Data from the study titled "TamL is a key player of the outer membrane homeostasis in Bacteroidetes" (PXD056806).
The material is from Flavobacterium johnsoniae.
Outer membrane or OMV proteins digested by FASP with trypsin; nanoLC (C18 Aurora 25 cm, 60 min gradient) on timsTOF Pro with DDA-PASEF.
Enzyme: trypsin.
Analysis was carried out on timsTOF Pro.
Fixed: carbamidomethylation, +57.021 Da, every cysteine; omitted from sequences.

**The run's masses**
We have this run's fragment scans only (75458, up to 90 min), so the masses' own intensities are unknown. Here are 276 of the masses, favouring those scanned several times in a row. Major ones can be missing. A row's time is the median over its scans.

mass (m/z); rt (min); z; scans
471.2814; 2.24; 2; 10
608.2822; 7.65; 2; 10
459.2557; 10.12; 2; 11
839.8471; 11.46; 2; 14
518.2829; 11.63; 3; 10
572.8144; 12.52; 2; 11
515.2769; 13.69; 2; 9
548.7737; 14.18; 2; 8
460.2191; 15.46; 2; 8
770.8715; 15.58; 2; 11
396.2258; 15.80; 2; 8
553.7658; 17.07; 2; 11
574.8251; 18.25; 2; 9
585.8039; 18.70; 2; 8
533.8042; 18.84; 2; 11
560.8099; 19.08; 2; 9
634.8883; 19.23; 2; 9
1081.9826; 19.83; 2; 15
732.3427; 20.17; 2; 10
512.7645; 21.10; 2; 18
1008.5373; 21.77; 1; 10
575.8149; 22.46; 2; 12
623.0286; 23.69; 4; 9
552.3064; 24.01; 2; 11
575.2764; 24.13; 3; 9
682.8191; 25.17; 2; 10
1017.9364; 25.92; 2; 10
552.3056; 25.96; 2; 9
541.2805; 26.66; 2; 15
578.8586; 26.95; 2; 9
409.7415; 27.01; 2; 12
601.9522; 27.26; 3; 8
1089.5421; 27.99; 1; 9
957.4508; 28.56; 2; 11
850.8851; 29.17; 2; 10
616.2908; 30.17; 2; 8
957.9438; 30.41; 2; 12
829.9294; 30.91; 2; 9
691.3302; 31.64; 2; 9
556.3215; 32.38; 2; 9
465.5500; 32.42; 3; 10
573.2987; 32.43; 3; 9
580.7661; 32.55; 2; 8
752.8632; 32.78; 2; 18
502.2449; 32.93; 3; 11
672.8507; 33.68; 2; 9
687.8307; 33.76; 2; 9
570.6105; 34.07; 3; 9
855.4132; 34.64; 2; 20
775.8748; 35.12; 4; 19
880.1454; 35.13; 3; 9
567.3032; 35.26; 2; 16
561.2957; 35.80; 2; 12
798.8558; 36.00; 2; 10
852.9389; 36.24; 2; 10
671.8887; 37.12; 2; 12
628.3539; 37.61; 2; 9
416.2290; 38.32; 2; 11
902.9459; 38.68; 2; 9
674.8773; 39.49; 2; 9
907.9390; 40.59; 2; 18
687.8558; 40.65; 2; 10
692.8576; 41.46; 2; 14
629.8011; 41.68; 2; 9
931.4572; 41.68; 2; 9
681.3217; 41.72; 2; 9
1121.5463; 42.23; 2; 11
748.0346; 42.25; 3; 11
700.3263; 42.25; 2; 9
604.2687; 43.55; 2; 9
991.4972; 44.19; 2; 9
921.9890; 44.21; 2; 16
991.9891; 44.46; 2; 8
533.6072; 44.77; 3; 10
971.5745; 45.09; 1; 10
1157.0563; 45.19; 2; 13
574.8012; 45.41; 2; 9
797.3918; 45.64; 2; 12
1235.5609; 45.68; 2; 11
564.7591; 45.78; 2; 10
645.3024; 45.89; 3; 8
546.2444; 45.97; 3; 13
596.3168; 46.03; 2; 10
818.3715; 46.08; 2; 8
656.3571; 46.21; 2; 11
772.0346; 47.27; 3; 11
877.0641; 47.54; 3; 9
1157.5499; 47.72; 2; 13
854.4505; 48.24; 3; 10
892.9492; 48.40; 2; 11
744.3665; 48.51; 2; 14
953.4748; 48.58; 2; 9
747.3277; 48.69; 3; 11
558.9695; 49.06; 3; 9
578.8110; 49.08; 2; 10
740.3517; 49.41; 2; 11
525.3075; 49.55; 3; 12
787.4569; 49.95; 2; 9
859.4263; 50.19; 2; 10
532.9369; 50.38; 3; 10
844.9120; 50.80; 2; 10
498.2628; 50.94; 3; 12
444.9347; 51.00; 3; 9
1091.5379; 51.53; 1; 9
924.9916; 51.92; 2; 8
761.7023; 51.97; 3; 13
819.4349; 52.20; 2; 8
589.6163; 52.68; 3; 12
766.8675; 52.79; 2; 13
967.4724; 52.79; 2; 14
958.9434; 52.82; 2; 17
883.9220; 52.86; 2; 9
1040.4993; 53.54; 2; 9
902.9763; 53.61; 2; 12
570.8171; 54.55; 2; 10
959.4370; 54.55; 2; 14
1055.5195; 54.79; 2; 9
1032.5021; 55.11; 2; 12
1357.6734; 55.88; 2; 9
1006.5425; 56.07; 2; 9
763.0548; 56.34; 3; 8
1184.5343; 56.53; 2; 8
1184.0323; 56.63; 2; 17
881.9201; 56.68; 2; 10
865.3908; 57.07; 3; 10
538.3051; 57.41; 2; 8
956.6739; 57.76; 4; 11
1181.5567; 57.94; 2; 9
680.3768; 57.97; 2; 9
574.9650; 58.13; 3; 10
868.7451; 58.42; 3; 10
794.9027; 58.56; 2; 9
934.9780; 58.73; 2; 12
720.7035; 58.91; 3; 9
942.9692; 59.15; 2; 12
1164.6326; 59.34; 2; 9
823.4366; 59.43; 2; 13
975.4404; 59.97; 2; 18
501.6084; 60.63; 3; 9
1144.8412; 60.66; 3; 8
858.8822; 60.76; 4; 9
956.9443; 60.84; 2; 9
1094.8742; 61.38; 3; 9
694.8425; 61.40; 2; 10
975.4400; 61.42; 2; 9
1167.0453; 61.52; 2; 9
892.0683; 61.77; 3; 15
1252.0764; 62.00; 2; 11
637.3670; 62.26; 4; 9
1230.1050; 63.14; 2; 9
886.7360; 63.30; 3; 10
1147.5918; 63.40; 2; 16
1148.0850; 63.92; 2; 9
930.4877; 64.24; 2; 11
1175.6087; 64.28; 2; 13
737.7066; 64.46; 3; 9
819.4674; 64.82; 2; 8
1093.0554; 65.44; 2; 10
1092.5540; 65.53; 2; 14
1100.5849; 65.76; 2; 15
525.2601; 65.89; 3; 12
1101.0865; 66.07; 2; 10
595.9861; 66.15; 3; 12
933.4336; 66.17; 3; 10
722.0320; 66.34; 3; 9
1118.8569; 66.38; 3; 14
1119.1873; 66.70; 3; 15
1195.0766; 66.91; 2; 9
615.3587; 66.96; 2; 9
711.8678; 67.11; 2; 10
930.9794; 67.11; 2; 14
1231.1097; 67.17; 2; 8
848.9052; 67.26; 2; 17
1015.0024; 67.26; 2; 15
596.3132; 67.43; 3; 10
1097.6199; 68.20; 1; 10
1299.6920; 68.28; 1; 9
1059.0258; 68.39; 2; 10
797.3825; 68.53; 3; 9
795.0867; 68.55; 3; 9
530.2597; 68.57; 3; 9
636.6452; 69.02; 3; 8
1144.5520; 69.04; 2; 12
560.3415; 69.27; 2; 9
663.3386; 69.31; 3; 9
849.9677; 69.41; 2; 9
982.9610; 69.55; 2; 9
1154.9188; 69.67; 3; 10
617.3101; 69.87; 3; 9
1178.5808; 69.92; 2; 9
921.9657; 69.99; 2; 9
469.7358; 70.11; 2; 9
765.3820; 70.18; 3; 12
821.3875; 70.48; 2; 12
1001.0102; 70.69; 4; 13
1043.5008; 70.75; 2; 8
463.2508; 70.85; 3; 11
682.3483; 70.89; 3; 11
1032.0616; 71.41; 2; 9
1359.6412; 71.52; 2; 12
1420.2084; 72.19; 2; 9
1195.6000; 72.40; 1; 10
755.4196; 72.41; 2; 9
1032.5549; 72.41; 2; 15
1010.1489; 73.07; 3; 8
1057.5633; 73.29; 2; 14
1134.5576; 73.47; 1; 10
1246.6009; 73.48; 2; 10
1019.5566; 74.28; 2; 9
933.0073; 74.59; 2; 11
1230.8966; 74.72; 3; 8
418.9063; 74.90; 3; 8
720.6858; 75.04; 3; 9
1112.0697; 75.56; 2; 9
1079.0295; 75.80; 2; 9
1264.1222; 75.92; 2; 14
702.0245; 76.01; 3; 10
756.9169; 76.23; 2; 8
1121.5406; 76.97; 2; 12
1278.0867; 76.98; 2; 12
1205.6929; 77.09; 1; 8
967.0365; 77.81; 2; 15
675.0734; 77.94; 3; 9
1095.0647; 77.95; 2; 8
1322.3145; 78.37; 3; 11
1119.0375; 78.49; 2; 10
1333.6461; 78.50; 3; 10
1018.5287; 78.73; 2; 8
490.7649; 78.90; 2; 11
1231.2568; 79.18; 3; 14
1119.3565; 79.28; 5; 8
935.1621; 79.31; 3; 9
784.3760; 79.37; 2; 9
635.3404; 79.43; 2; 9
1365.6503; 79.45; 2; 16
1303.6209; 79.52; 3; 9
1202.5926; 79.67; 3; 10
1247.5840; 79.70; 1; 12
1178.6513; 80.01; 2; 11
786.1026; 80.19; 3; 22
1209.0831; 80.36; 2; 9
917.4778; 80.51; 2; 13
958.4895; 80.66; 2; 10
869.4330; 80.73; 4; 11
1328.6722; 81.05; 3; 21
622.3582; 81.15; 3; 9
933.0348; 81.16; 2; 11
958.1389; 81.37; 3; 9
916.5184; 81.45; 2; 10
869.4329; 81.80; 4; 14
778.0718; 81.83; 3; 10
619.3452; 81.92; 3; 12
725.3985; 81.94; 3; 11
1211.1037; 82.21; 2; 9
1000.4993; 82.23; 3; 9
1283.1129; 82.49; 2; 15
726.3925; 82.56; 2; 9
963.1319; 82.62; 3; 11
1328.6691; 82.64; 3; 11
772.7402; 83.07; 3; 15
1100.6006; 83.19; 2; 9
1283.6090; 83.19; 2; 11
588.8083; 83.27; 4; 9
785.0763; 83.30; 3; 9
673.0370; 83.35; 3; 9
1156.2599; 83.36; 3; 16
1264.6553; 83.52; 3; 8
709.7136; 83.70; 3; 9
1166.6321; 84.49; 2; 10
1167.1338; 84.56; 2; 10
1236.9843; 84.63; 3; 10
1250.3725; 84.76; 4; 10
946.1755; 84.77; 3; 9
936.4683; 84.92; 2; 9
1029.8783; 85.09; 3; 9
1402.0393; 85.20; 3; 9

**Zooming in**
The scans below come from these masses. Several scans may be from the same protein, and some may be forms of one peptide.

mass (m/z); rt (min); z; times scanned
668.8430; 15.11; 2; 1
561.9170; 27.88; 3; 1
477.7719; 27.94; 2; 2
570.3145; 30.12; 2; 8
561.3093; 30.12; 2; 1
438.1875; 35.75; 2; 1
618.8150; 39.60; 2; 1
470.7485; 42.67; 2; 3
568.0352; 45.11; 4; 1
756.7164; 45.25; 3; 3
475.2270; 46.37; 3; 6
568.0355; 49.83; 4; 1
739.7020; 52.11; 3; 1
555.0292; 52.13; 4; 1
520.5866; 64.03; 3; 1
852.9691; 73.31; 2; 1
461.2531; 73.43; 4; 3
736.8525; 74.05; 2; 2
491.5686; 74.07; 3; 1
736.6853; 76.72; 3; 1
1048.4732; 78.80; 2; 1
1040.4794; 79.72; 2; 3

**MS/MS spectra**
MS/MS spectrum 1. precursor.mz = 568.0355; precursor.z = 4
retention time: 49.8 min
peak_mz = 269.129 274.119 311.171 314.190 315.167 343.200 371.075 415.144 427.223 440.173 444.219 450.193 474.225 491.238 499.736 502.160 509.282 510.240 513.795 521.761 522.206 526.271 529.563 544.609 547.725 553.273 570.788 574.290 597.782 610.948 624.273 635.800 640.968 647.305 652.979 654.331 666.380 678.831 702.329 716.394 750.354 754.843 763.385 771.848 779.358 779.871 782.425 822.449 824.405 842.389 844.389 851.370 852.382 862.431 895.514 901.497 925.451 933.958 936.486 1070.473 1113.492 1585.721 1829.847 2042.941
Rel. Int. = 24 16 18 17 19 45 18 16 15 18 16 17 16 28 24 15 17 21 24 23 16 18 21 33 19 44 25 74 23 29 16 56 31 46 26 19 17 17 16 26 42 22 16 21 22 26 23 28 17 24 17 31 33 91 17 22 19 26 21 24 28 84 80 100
Best candidate: LLNVKDN(deam)TTGVDHTWNGVER
Reliability: outside chance, 30%
Other possibilities: LLN(deam)VKDNTTGVDHTWNGVER (outside chance, 10%)
The site of the modification is ambiguous.
From: Outer membrane receptor proteins, mostly Fe transport (SAMN05444388_101690, A0A1M5H4G5), if the peptide is right
Annotated peaks for the first candidate:
y18: 2042.941
y16: 1829.847
y5: 574.290
y15++: 851.370
y9: 1113.492
y13+++: 491.238
b17++: 933.958
y8++: 499.736
y10-H2O++: 597.782
b17-NH3++: 925.451
y7-NH3: 844.389
b6-NH3: 666.380

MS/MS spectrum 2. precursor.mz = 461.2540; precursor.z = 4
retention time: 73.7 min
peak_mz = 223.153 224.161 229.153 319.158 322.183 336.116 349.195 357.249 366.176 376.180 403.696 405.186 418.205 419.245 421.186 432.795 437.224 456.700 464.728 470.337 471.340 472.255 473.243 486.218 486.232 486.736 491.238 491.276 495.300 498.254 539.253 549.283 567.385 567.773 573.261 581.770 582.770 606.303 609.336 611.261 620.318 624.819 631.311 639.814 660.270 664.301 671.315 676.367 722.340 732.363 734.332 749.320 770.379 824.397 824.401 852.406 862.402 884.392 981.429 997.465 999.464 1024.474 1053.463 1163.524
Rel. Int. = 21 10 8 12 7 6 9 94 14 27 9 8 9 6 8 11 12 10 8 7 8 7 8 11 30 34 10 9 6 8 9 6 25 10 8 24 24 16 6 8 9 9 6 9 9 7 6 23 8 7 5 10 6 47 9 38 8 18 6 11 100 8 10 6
Best candidate: HLDDRNTFYLPIPLK
Reliability: secure, 99%
From: Outer membrane receptor proteins, mostly Fe transport (SAMN05444388_101690, A0A1M5H4G5)
Annotated peaks:
b8: 999.464
y3: 357.249
b7: 852.406
b6++: 376.180
y5: 567.385
b9++: 581.770
a2: 223.153
b3: 366.176
b5++: 319.158
b8-H2O++: 491.238
a7: 824.401
b9-NH3++: 573.261
y4: 470.337
b6-NH3: 734.332

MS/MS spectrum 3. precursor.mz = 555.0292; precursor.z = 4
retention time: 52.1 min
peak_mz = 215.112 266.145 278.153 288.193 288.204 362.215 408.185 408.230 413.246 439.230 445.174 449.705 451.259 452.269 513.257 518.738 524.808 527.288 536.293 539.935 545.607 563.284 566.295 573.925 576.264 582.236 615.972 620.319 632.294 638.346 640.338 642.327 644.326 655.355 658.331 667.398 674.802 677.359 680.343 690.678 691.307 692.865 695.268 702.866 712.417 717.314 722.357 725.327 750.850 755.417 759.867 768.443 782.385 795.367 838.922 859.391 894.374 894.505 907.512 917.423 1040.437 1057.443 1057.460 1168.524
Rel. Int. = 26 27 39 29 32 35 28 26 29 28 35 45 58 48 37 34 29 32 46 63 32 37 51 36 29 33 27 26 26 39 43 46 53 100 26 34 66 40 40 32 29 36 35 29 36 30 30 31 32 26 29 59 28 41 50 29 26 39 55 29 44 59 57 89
Best candidate: GGQIKGNITYKFDDNDYLR
Reliability: secure, 99%
From: Outer membrane receptor proteins, mostly Fe transport (SAMN05444388_101690, A0A1M5H4G5)
Annotated peaks:
b7: 655.355
y9-NH3: 1168.524
y10++: 674.802
b8: 768.443
y3: 451.259
y8: 1057.460
y4: 566.295
y8-NH3: 1040.437
y6: 795.367
y5: 680.343
b14+++: 513.257
y2: 288.204
y11++: 725.327
b13-H2O++: 702.866
a3: 215.112

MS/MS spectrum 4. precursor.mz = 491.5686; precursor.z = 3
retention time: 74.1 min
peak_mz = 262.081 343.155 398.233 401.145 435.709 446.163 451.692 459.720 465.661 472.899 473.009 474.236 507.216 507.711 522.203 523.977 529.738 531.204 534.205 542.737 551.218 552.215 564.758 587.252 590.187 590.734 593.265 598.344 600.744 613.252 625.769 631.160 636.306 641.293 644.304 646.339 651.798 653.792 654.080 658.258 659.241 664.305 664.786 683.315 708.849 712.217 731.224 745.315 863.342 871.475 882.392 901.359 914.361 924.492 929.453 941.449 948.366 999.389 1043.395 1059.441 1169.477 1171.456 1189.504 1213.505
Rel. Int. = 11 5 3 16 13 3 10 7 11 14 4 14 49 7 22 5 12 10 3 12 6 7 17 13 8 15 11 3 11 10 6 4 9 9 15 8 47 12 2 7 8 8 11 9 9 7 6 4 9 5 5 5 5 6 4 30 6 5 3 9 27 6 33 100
Best candidate: GLLNDIYADAEIK plus a calcium ion in place of two protons (+37.947 Da), site not determined
Reliability: probable, 90%
From: Outer membrane receptor proteins, mostly Fe transport (SAMN05444388_101690, A0A1M5H4G5)
Annotated peaks:
b11: 1213.505
y11++: 651.798
y10: 1189.504
a6: 636.306
y6: 646.339
b6: 664.305
b5: 551.218

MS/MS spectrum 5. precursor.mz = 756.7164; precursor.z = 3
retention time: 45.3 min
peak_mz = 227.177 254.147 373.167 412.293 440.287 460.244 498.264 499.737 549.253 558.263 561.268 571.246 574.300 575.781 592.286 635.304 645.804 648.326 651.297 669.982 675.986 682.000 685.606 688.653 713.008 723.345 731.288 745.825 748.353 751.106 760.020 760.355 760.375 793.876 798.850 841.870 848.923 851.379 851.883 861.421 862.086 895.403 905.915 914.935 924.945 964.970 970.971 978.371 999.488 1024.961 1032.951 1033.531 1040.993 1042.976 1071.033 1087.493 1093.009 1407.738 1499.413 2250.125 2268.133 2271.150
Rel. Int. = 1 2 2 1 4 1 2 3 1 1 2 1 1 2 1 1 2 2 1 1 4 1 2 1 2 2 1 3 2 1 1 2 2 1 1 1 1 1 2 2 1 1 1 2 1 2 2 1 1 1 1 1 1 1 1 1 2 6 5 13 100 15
Best candidate: LLNVKDNTTGVDHTWNGVER
Reliability: probable, 90%
From: Outer membrane receptor proteins, mostly Fe transport (SAMN05444388_101690, A0A1M5H4G5)
Annotated peaks:
prec: 2268.133
b13: 1407.738
b4: 440.287
y8++: 499.737
y16++: 914.935
y6: 760.375
y7: 861.421
y11++: 635.304
y4: 460.244
a4: 412.293
b2: 227.177
y16-H2O++: 905.915
b17-NH3++: 924.945
y15-H2O++: 841.870
y5: 574.300

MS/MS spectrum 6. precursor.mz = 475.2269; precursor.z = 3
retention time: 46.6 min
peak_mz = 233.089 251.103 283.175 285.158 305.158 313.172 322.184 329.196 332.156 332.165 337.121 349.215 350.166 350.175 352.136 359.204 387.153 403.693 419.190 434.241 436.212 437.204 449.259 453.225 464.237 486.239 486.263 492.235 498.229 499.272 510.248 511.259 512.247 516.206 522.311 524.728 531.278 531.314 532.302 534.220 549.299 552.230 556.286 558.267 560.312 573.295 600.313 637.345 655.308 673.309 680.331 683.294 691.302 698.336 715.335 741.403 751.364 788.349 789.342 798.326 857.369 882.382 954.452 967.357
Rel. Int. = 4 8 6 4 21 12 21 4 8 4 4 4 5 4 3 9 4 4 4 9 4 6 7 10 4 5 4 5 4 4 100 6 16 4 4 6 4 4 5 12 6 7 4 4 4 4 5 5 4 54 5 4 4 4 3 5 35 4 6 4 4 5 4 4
Best candidate: AKFTTSDYGMFR
Reliability: secure, 99%
From: Outer membrane receptor proteins, mostly Fe transport (SAMN05444388_101690, A0A1M5H4G5)
Annotated peaks:
y4: 510.248
y5: 673.309
b7: 751.364
y2-NH3: 305.158
y2: 322.184
y3: 453.225
b5: 549.299
y4-H2O: 492.235
y6: 788.349
b3-H2O: 329.196
y7-H2O: 857.369

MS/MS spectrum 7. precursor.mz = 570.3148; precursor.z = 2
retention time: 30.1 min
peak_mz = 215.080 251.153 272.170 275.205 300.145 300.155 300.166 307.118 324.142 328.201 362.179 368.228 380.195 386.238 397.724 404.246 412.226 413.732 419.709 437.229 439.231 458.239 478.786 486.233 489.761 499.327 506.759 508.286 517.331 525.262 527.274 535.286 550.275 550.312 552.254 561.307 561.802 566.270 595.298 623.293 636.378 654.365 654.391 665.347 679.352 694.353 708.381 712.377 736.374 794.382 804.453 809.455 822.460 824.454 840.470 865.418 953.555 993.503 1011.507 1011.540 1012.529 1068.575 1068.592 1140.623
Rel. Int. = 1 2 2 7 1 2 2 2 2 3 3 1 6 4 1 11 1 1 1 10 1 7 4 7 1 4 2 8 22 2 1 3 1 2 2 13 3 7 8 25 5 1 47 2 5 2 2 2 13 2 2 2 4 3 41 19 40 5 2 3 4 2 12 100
Best candidate: ADLWHIEKK
Reliability: secure, 99%
From: Outer membrane receptor proteins, mostly Fe transport (SAMN05444388_101690, A0A1M5H4G5)
Annotated peaks:
y5: 654.391
y6: 840.470
y7: 953.555
b5: 623.293
y4: 517.331
b7: 865.418
b6: 736.374
prec-H2O++: 561.307
y8: 1068.592
y3: 404.246
internal-LWH: 437.229
a5: 595.298
internal-HIEK: 508.286
b4: 486.233
y2: 275.205
a4: 458.239
internal-WHIE: 566.270
internal-HIE: 380.195
b8: 993.503
y5-H2O: 636.378
y6-H2O: 822.460
y3-H2O: 386.238
y4-H2O: 499.327
prec-NH3++: 561.802
internal-HIE-H2O: 362.179
a6: 708.381
internal-DLWH: 552.254
internal-LWHI: 550.312
b3: 300.155
internal-WH: 324.142
y6-NH3++: 412.226

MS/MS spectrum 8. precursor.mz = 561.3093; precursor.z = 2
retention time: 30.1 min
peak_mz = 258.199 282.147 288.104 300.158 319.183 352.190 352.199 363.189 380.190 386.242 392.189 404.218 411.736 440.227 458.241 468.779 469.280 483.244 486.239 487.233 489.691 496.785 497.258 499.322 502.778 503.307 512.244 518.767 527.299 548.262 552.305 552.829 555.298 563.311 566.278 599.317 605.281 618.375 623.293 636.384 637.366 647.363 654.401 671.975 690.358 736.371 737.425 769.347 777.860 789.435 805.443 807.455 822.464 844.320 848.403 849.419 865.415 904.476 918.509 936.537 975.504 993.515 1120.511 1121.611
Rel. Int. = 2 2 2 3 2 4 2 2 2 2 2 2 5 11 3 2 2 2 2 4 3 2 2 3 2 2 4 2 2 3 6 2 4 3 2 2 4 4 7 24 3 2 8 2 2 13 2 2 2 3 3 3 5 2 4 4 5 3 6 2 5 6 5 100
Best candidate: unidentified

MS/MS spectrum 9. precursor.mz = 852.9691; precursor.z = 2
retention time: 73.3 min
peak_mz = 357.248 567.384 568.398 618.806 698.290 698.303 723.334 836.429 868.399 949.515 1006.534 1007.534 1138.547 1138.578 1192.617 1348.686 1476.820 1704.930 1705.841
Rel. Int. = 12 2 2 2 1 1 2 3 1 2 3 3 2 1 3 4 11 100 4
Best candidate: LDDRNTFYLPIPLK
Reliability: uncertain, 60%
From: Outer membrane receptor proteins, mostly Fe transport (SAMN05444388_101690, A0A1M5H4G5), if the peptide is right
Annotated peaks:
prec: 1704.930
y3: 357.248
y12: 1476.820
b11: 1348.686
b9: 1138.547
y5: 567.384
b6-NH3: 698.303

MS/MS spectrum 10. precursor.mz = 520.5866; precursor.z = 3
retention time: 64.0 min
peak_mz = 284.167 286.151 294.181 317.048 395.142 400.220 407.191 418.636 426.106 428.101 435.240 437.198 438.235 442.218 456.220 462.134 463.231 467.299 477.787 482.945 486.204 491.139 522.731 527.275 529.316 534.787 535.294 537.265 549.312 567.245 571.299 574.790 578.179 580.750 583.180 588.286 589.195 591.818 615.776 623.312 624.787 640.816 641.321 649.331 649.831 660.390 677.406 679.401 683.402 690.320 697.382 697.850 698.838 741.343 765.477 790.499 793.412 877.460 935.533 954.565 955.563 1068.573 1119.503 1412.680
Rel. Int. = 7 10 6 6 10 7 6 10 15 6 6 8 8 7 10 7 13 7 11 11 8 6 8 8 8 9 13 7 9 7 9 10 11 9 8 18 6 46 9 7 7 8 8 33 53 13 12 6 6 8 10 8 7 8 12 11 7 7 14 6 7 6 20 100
Best candidate: FDDNDYLRINFK
Reliability: secure, 99%
From: Outer membrane receptor proteins, mostly Fe transport (SAMN05444388_101690, A0A1M5H4G5)
Annotated peaks:
y11: 1412.680
y9++: 591.818
y10++: 649.331
y5-NH3: 660.390
y5: 677.406
y6: 790.499
y8++: 534.787
y10-NH3++ isotope: 641.321
y10-NH3++: 640.816
y11-H2O++: 697.850
b10-H2O++: 624.787
y2: 294.181
b5-H2O: 589.195
y8: 1068.573

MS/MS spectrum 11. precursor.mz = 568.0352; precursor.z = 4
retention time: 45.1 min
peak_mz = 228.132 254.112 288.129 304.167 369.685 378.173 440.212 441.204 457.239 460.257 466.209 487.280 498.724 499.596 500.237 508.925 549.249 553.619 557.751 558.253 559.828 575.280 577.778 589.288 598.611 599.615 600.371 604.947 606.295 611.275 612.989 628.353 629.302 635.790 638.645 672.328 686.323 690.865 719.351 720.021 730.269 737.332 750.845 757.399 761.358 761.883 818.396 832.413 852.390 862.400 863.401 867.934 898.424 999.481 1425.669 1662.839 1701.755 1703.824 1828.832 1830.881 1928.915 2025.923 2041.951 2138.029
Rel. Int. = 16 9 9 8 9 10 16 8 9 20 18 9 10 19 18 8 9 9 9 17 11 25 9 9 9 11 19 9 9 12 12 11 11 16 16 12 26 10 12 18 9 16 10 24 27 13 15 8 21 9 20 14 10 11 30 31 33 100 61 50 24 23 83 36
Compared with scan 5, the neutral mass is about 0.98 Da heavier. Moved by the same mass, divided by the ion's charge: that scan's y5 to 575.280, y6 to 761.358, y7 to 862.400, y8++ to 500.237, y11++ to 635.790.
Best candidate: LLNVKDNTTGVDHTWN(deam)GVER
Reliability: secure, 98%
From: Outer membrane receptor proteins, mostly Fe transport (SAMN05444388_101690, A0A1M5H4G5)
Annotated peaks:
y19-H2O: 2138.029
y15: 1701.755
y6: 761.358
y12++: 686.323
y5: 575.280
y17: 1928.915
y18-NH3: 2025.923
y4: 460.257
y8++: 500.237
y5-NH3: 558.253
y11++: 635.790
y19+++: 719.351
y8: 999.481
y7: 862.400
y9++: 557.751
internal-NVKD: 457.239
y2: 304.167

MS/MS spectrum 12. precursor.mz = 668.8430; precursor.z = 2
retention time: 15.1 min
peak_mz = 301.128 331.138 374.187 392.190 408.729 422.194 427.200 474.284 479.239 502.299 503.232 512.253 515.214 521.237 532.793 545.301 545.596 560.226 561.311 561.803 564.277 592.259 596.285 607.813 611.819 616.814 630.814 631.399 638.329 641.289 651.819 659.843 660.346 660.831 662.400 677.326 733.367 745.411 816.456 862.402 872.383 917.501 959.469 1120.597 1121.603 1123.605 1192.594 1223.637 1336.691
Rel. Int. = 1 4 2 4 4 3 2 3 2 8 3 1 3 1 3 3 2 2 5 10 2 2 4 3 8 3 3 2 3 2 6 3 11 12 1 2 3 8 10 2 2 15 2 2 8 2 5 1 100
Best candidate: NTGFTAN(deam)KGGQIK
Reliability: probable, 95%
From: Outer membrane receptor proteins, mostly Fe transport (SAMN05444388_101690, A0A1M5H4G5)
Annotated peaks:
prec: 1336.691
y9: 917.501
prec-NH3++: 660.346
y8: 816.456
y11: 1121.603
y12++: 611.819
y7: 745.411
y5: 502.299
y11++: 561.311
y8++: 408.729
prec-H2O++: 659.843
b5-H2O: 503.232
y10++: 532.793
b5: 521.237

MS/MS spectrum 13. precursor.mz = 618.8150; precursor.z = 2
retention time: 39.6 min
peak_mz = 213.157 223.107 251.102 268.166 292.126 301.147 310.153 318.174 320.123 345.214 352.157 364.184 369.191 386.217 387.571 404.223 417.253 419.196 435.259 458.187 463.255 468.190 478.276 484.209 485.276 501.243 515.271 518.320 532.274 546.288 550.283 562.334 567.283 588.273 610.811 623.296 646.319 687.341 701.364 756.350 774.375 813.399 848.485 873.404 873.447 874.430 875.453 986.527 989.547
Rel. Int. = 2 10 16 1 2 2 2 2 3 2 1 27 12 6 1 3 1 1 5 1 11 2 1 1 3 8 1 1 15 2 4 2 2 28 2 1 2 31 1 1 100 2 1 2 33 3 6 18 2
Best candidate: SYLVSVSDNPR
Reliability: secure, 99%
From: Outer membrane receptor proteins, mostly Fe transport (SAMN05444388_101690, A0A1M5H4G5)
Annotated peaks:
y7: 774.375
y8: 873.447
y6: 687.341
y5: 588.273
b3: 364.184
y9: 986.527
b2: 251.102
b5-H2O: 532.274
y3-NH3: 369.191
b4: 463.255
a2: 223.107
y4: 501.243
y3: 386.217
a4: 435.259
b5: 550.283
y7-H2O: 756.350
y4-NH3: 484.209

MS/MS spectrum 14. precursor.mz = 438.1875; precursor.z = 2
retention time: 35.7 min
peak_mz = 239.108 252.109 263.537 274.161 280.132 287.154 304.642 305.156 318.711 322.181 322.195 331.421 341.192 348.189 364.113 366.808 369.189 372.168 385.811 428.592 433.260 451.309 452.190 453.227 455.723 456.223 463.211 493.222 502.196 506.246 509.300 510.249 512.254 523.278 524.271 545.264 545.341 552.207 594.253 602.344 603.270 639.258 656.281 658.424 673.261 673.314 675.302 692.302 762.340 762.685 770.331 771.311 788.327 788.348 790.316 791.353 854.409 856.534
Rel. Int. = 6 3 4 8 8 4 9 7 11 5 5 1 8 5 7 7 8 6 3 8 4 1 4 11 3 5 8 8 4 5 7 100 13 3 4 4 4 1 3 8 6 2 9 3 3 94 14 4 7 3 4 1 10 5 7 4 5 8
Compared with scan 6, this peptide measures about 548.30 Da lighter. Shared peaks include scan 6's y3, y4, y5 and y6.
Best candidate: SDYGMFR
Reliability: secure, 98%
From: Outer membrane receptor proteins, mostly Fe transport (SAMN05444388_101690, A0A1M5H4G5)
Annotated peaks:
y4: 510.249
y5: 673.314
y3: 453.227
y5-NH3: 656.281
y4-NH3: 493.222
y2-NH3: 305.156
y6: 788.348
y6-H2O: 770.331
y6-NH3: 771.311

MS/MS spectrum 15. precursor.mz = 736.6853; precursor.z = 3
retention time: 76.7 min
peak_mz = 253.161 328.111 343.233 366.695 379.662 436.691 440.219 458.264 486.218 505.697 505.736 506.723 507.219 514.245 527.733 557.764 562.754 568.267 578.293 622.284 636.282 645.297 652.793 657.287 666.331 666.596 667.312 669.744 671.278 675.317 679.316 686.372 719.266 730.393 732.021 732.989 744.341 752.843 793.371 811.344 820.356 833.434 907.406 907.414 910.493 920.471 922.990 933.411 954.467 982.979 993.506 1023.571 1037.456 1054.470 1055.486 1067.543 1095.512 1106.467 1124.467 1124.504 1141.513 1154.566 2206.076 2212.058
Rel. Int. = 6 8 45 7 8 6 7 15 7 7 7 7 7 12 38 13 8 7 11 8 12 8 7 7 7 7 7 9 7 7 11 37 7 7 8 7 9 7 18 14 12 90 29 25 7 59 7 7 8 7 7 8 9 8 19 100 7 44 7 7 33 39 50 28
Best candidate: KMSNFANNFSFSFDLDPVK
Reliability: secure, 99%
From: Outer membrane receptor proteins, mostly Fe transport (SAMN05444388_101690, A0A1M5H4G5)
Annotated peaks:
y9: 1067.543
y7: 833.434
y8: 920.471
y3: 343.233
y10: 1154.566
b9++: 527.733
y6: 686.372
b10: 1141.513
b8: 907.406
b7: 793.371
y4: 458.264
b11-NH3++: 636.282
b6: 679.316
b9-NH3: 1037.456
b10-NH3++: 562.754
b9: 1054.470
b13-H2O++: 752.843
b10-NH3: 1124.467
b16++: 933.411

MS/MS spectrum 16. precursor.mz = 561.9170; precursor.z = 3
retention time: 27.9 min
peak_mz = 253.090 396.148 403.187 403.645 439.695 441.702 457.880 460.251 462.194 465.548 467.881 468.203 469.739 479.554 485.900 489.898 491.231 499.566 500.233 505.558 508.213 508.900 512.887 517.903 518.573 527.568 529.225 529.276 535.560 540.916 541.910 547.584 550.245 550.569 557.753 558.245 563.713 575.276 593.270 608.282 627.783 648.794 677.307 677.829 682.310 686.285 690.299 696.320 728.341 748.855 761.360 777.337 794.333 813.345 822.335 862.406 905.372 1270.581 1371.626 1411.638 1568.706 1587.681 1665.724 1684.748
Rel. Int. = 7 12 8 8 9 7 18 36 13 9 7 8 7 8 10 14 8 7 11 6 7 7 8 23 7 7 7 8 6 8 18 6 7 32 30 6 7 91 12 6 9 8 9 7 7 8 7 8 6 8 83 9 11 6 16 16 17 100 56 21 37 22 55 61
Best candidate: DNTTGVDHTWN(-nh3)GVER
Reliability: outside chance, 30%
From: Outer membrane receptor proteins, mostly Fe transport (SAMN05444388_101690, A0A1M5H4G5), if the peptide is right
Annotated peaks:
y14: 1568.706
y4: 460.251
b8-H2O: 822.335
b9-H2O++: 462.194
y12++: 677.307
y8++: 491.231

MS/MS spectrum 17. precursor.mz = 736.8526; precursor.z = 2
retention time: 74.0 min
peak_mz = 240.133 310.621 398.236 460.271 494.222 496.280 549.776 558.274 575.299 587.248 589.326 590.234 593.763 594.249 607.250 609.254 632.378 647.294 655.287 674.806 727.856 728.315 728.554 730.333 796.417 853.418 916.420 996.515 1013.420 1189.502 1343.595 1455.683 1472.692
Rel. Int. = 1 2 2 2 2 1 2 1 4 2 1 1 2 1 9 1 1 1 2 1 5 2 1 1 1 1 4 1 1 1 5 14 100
Best candidate: GLLNDIYADAEIK, carrying a calcium ion in place of two protons (+37.947 Da) at an undetermined site
Reliability: uncertain, 40%
From: Outer membrane receptor proteins, mostly Fe transport (SAMN05444388_101690, A0A1M5H4G5), if the peptide is right
Annotated peaks:
prec: 1472.692
y5: 575.299
b4: 398.236
y4: 460.271
b9: 1013.420
y10: 1189.502
y5-NH3: 558.274

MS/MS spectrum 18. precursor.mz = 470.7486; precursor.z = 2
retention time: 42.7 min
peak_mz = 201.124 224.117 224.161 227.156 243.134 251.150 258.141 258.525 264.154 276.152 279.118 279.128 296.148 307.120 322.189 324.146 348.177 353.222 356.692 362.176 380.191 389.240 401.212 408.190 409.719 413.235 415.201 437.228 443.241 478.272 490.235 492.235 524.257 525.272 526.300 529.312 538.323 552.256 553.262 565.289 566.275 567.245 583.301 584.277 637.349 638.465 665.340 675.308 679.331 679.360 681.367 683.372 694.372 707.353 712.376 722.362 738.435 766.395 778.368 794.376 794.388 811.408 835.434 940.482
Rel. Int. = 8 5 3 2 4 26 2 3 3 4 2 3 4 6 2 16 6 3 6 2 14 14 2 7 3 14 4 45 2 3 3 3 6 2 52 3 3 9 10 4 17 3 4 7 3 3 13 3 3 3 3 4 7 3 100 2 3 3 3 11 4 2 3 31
Best candidate: DLWHIEK
Reliability: secure, 99%
From: Outer membrane receptor proteins, mostly Fe transport (SAMN05444388_101690, A0A1M5H4G5)
Annotated peaks:
y5: 712.376
y4: 526.300
internal-LWH: 437.228
internal-HI: 251.150
internal-WHIE: 566.275
internal-WH: 324.146
internal-HIE: 380.191
y6++: 413.235
y3: 389.240
b5: 665.340
b4: 552.256
a2: 201.124
y5-H2O: 694.372
y5++: 356.692
y5-NH3++: 348.177
b6: 794.388
b3: 415.201
y2: 276.152
internal-IE: 243.134
a5: 637.349
y2-H2O: 258.141

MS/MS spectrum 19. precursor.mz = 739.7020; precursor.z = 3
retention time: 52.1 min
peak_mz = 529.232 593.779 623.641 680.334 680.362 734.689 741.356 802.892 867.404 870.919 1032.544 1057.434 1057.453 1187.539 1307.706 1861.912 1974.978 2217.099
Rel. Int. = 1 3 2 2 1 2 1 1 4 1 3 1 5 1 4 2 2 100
Best candidate: GGQIKGNITYKFDDNDYLR
Reliability: probable, 90%
From: Outer membrane receptor proteins, mostly Fe transport (SAMN05444388_101690, A0A1M5H4G5)
Annotated peaks:
prec: 2217.099
y8: 1057.453
y14++: 867.404
b12: 1307.706
b10: 1032.544
y5: 680.334
y15: 1861.912
y16: 1974.978
y8++: 529.232

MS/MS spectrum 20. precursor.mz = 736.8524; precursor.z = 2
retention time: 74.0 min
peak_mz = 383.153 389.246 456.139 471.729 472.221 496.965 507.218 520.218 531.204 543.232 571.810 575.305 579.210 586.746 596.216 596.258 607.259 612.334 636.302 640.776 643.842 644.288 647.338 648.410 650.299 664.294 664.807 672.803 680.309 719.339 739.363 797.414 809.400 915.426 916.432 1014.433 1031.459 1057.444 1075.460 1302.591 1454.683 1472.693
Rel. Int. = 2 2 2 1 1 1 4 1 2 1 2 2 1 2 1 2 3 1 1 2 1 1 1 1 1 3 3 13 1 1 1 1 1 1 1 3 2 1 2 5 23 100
Best candidate: GLLNDIYADAEIK, carrying a calcium ion in place of two protons (+37.947 Da) at an undetermined site
Reliability: uncertain, 40%
From: Outer membrane receptor proteins, mostly Fe transport (SAMN05444388_101690, A0A1M5H4G5), if the peptide is right
Annotated peaks:
prec: 1472.693
y11: 1302.591
b6: 664.294
y5: 575.305
y3: 389.246
y10-NH3++: 586.746
y9: 1075.460
y7: 809.400
y9-H2O: 1057.444
a6: 636.302

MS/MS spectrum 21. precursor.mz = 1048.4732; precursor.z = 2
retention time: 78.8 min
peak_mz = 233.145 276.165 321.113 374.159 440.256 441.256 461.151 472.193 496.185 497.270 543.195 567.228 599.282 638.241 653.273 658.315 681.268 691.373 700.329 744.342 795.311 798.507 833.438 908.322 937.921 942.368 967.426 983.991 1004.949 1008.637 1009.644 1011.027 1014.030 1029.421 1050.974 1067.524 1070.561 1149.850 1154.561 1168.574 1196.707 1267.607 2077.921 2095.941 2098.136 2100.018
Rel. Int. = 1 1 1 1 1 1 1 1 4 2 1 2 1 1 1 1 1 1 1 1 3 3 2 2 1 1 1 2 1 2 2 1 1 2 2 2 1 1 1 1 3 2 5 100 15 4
Against scan 15, the neutral mass is about 112.10 Da lighter. Shared peaks include scan 15's y7, y9 and y10. Shifted by that mass: that scan's b6 to 567.228 (b5 here), b7 to 681.268 (b6 here), b8 to 795.311 (b7 here), b9 to 942.368 (b8 here), b10 to 1029.421 (b9 here).
Best candidate: M(ox)SNFANNFSFSFDLDPVK
Reliability: probable, 90%
From: Outer membrane receptor proteins, mostly Fe transport (SAMN05444388_101690, A0A1M5H4G5)
Annotated peaks:
prec: 2095.941
b4: 496.185
b7: 795.311
b5: 567.228
y9: 1067.524
b9: 1029.421
y7: 833.438
y10: 1154.561
b6: 681.268
b8: 942.368
y4-H2O: 440.256
a6: 653.273

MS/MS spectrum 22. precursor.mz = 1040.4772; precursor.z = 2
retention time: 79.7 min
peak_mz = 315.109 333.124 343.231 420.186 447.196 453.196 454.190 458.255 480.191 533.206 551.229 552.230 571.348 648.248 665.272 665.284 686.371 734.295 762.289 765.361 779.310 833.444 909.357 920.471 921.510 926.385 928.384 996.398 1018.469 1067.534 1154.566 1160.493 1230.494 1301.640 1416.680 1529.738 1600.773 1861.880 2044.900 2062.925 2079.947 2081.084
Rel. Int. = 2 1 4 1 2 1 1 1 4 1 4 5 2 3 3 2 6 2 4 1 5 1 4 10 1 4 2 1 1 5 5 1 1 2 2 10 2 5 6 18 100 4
Against scan 21, the neutral mass is about 15.99 Da lighter. The peaks in common include that scan's y7, y9 and y10. Moved by the same mass: that scan's b4 to 480.191, b5 to 551.229, b6 to 665.272, b7 to 779.310, b8 to 926.385.
Best candidate: MSNFANNFSFSFDLDPVK
Reliability: secure, 99%
From: Outer membrane receptor proteins, mostly Fe transport (SAMN05444388_101690, A0A1M5H4G5)
Annotated peaks:
prec: 2079.947
y13: 1529.738
y8: 920.471
y6: 686.371
b7: 779.310
y9: 1067.534
y10: 1154.566
y16: 1861.880
b8-NH3: 909.357
b8: 926.385
y3: 343.231
b7-NH3: 762.289
b4: 480.191
b5: 551.229
b6: 665.272
b6-NH3: 648.248
b3-H2O: 315.109
y5: 571.348
y14: 1600.773
y11: 1301.640
internal-NFAN: 447.196
y4: 458.255
b11-NH3: 1230.494
b3: 333.124
b9-NH3: 996.398
y13++: 765.361
y7: 833.444
internal-SNFA: 420.186
b10: 1160.493

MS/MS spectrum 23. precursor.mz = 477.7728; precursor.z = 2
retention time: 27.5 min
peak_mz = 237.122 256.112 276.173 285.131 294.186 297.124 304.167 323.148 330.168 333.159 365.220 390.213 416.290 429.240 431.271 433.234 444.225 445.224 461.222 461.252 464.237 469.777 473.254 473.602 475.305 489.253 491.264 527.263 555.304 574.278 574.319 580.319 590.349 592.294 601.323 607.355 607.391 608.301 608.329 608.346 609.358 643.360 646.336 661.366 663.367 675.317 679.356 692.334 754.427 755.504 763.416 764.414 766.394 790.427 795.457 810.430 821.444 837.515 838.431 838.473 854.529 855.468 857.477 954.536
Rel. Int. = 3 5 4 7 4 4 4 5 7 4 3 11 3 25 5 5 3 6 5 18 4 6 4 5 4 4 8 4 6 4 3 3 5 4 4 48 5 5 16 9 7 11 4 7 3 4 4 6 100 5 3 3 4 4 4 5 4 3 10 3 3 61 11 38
Best candidate: VTFKNAFK
Reliability: secure, 98%
From: Outer membrane receptor proteins, mostly Fe transport (SAMN05444388_101690, A0A1M5H4G5)
Annotated peaks:
y6: 754.427
y7: 855.468
y5: 607.355
prec: 954.536
y4-H2O: 461.252
internal-FKN: 390.213
b6-H2O: 643.360
y7-NH3: 838.431
internal-TFKN: 491.264
b6: 661.366
internal-NAF: 333.159
y2: 294.186
b7-H2O: 790.427
y2-H2O: 276.173
y3: 365.220

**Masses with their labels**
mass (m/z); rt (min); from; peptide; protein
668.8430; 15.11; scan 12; NTGFTAN(deam)KGGQIK; Outer membrane receptor proteins, mostly Fe transport (A0A1M5H4G5)
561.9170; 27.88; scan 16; DNTTGVDHTWN(-nh3)GVER (only a guess); Outer membrane receptor proteins, mostly Fe transport (A0A1M5H4G5), if the peptide is right
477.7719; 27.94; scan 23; VTFKNAFK; Outer membrane receptor proteins, mostly Fe transport (A0A1M5H4G5)
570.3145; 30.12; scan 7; ADLWHIEKK; Outer membrane receptor proteins, mostly Fe transport (A0A1M5H4G5)
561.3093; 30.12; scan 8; not assigned; -
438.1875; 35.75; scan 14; SDYGMFR; Outer membrane receptor proteins, mostly Fe transport (A0A1M5H4G5)
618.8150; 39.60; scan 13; SYLVSVSDNPR; Outer membrane receptor proteins, mostly Fe transport (A0A1M5H4G5)
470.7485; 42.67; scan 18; DLWHIEK; Outer membrane receptor proteins, mostly Fe transport (A0A1M5H4G5)
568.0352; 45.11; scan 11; LLNVKDNTTGVDHTWN(deam)GVER; Outer membrane receptor proteins, mostly Fe transport (A0A1M5H4G5)
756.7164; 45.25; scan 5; LLNVKDNTTGVDHTWNGVER; Outer membrane receptor proteins, mostly Fe transport (A0A1M5H4G5)
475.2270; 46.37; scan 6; AKFTTSDYGMFR; Outer membrane receptor proteins, mostly Fe transport (A0A1M5H4G5)
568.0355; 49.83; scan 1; LLNVKDN(deam)TTGVDHTWNGVER (only a guess); Outer membrane receptor proteins, mostly Fe transport (A0A1M5H4G5), if the peptide is right
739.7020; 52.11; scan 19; GGQIKGNITYKFDDNDYLR; Outer membrane receptor proteins, mostly Fe transport (A0A1M5H4G5)
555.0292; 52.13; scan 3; GGQIKGNITYKFDDNDYLR; Outer membrane receptor proteins, mostly Fe transport (A0A1M5H4G5)
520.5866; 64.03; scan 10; FDDNDYLRINFK; Outer membrane receptor proteins, mostly Fe transport (A0A1M5H4G5)
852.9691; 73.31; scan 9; LDDRNTFYLPIPLK (uncertain); Outer membrane receptor proteins, mostly Fe transport (A0A1M5H4G5), if the peptide is right
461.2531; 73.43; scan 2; HLDDRNTFYLPIPLK; Outer membrane receptor proteins, mostly Fe transport (A0A1M5H4G5)
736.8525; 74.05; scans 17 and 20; GLLNDIYADAEIK, carrying a calcium ion in place of two protons (+37.947 Da) at an undetermined site (only a guess); Outer membrane receptor proteins, mostly Fe transport (A0A1M5H4G5), if the peptide is right
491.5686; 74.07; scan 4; GLLNDIYADAEIK with a calcium ion in place of two protons (+37.947 Da); the site is not settled; Outer membrane receptor proteins, mostly Fe transport (A0A1M5H4G5)
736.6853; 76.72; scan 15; KMSNFANNFSFSFDLDPVK; Outer membrane receptor proteins, mostly Fe transport (A0A1M5H4G5)
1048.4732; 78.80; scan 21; M(ox)SNFANNFSFSFDLDPVK; Outer membrane receptor proteins, mostly Fe transport (A0A1M5H4G5)
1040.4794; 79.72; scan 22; MSNFANNFSFSFDLDPVK; Outer membrane receptor proteins, mostly Fe transport (A0A1M5H4G5)

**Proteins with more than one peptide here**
- Scans 2, 3, 4, 5, 6, 7, 10, 11, 12, 13, 14, 15, 18, 19, 21, 22 and 23: 14 peptides of Outer membrane receptor proteins, mostly Fe transport (SAMN05444388_101690, A0A1M5H4G5). These scans cover residues 255-266, 296-341, 405-412, 467-493, 513-543 and 555-567 of its 879 residues. Scans 1, 9, 16, 17 and 20 may belong here too.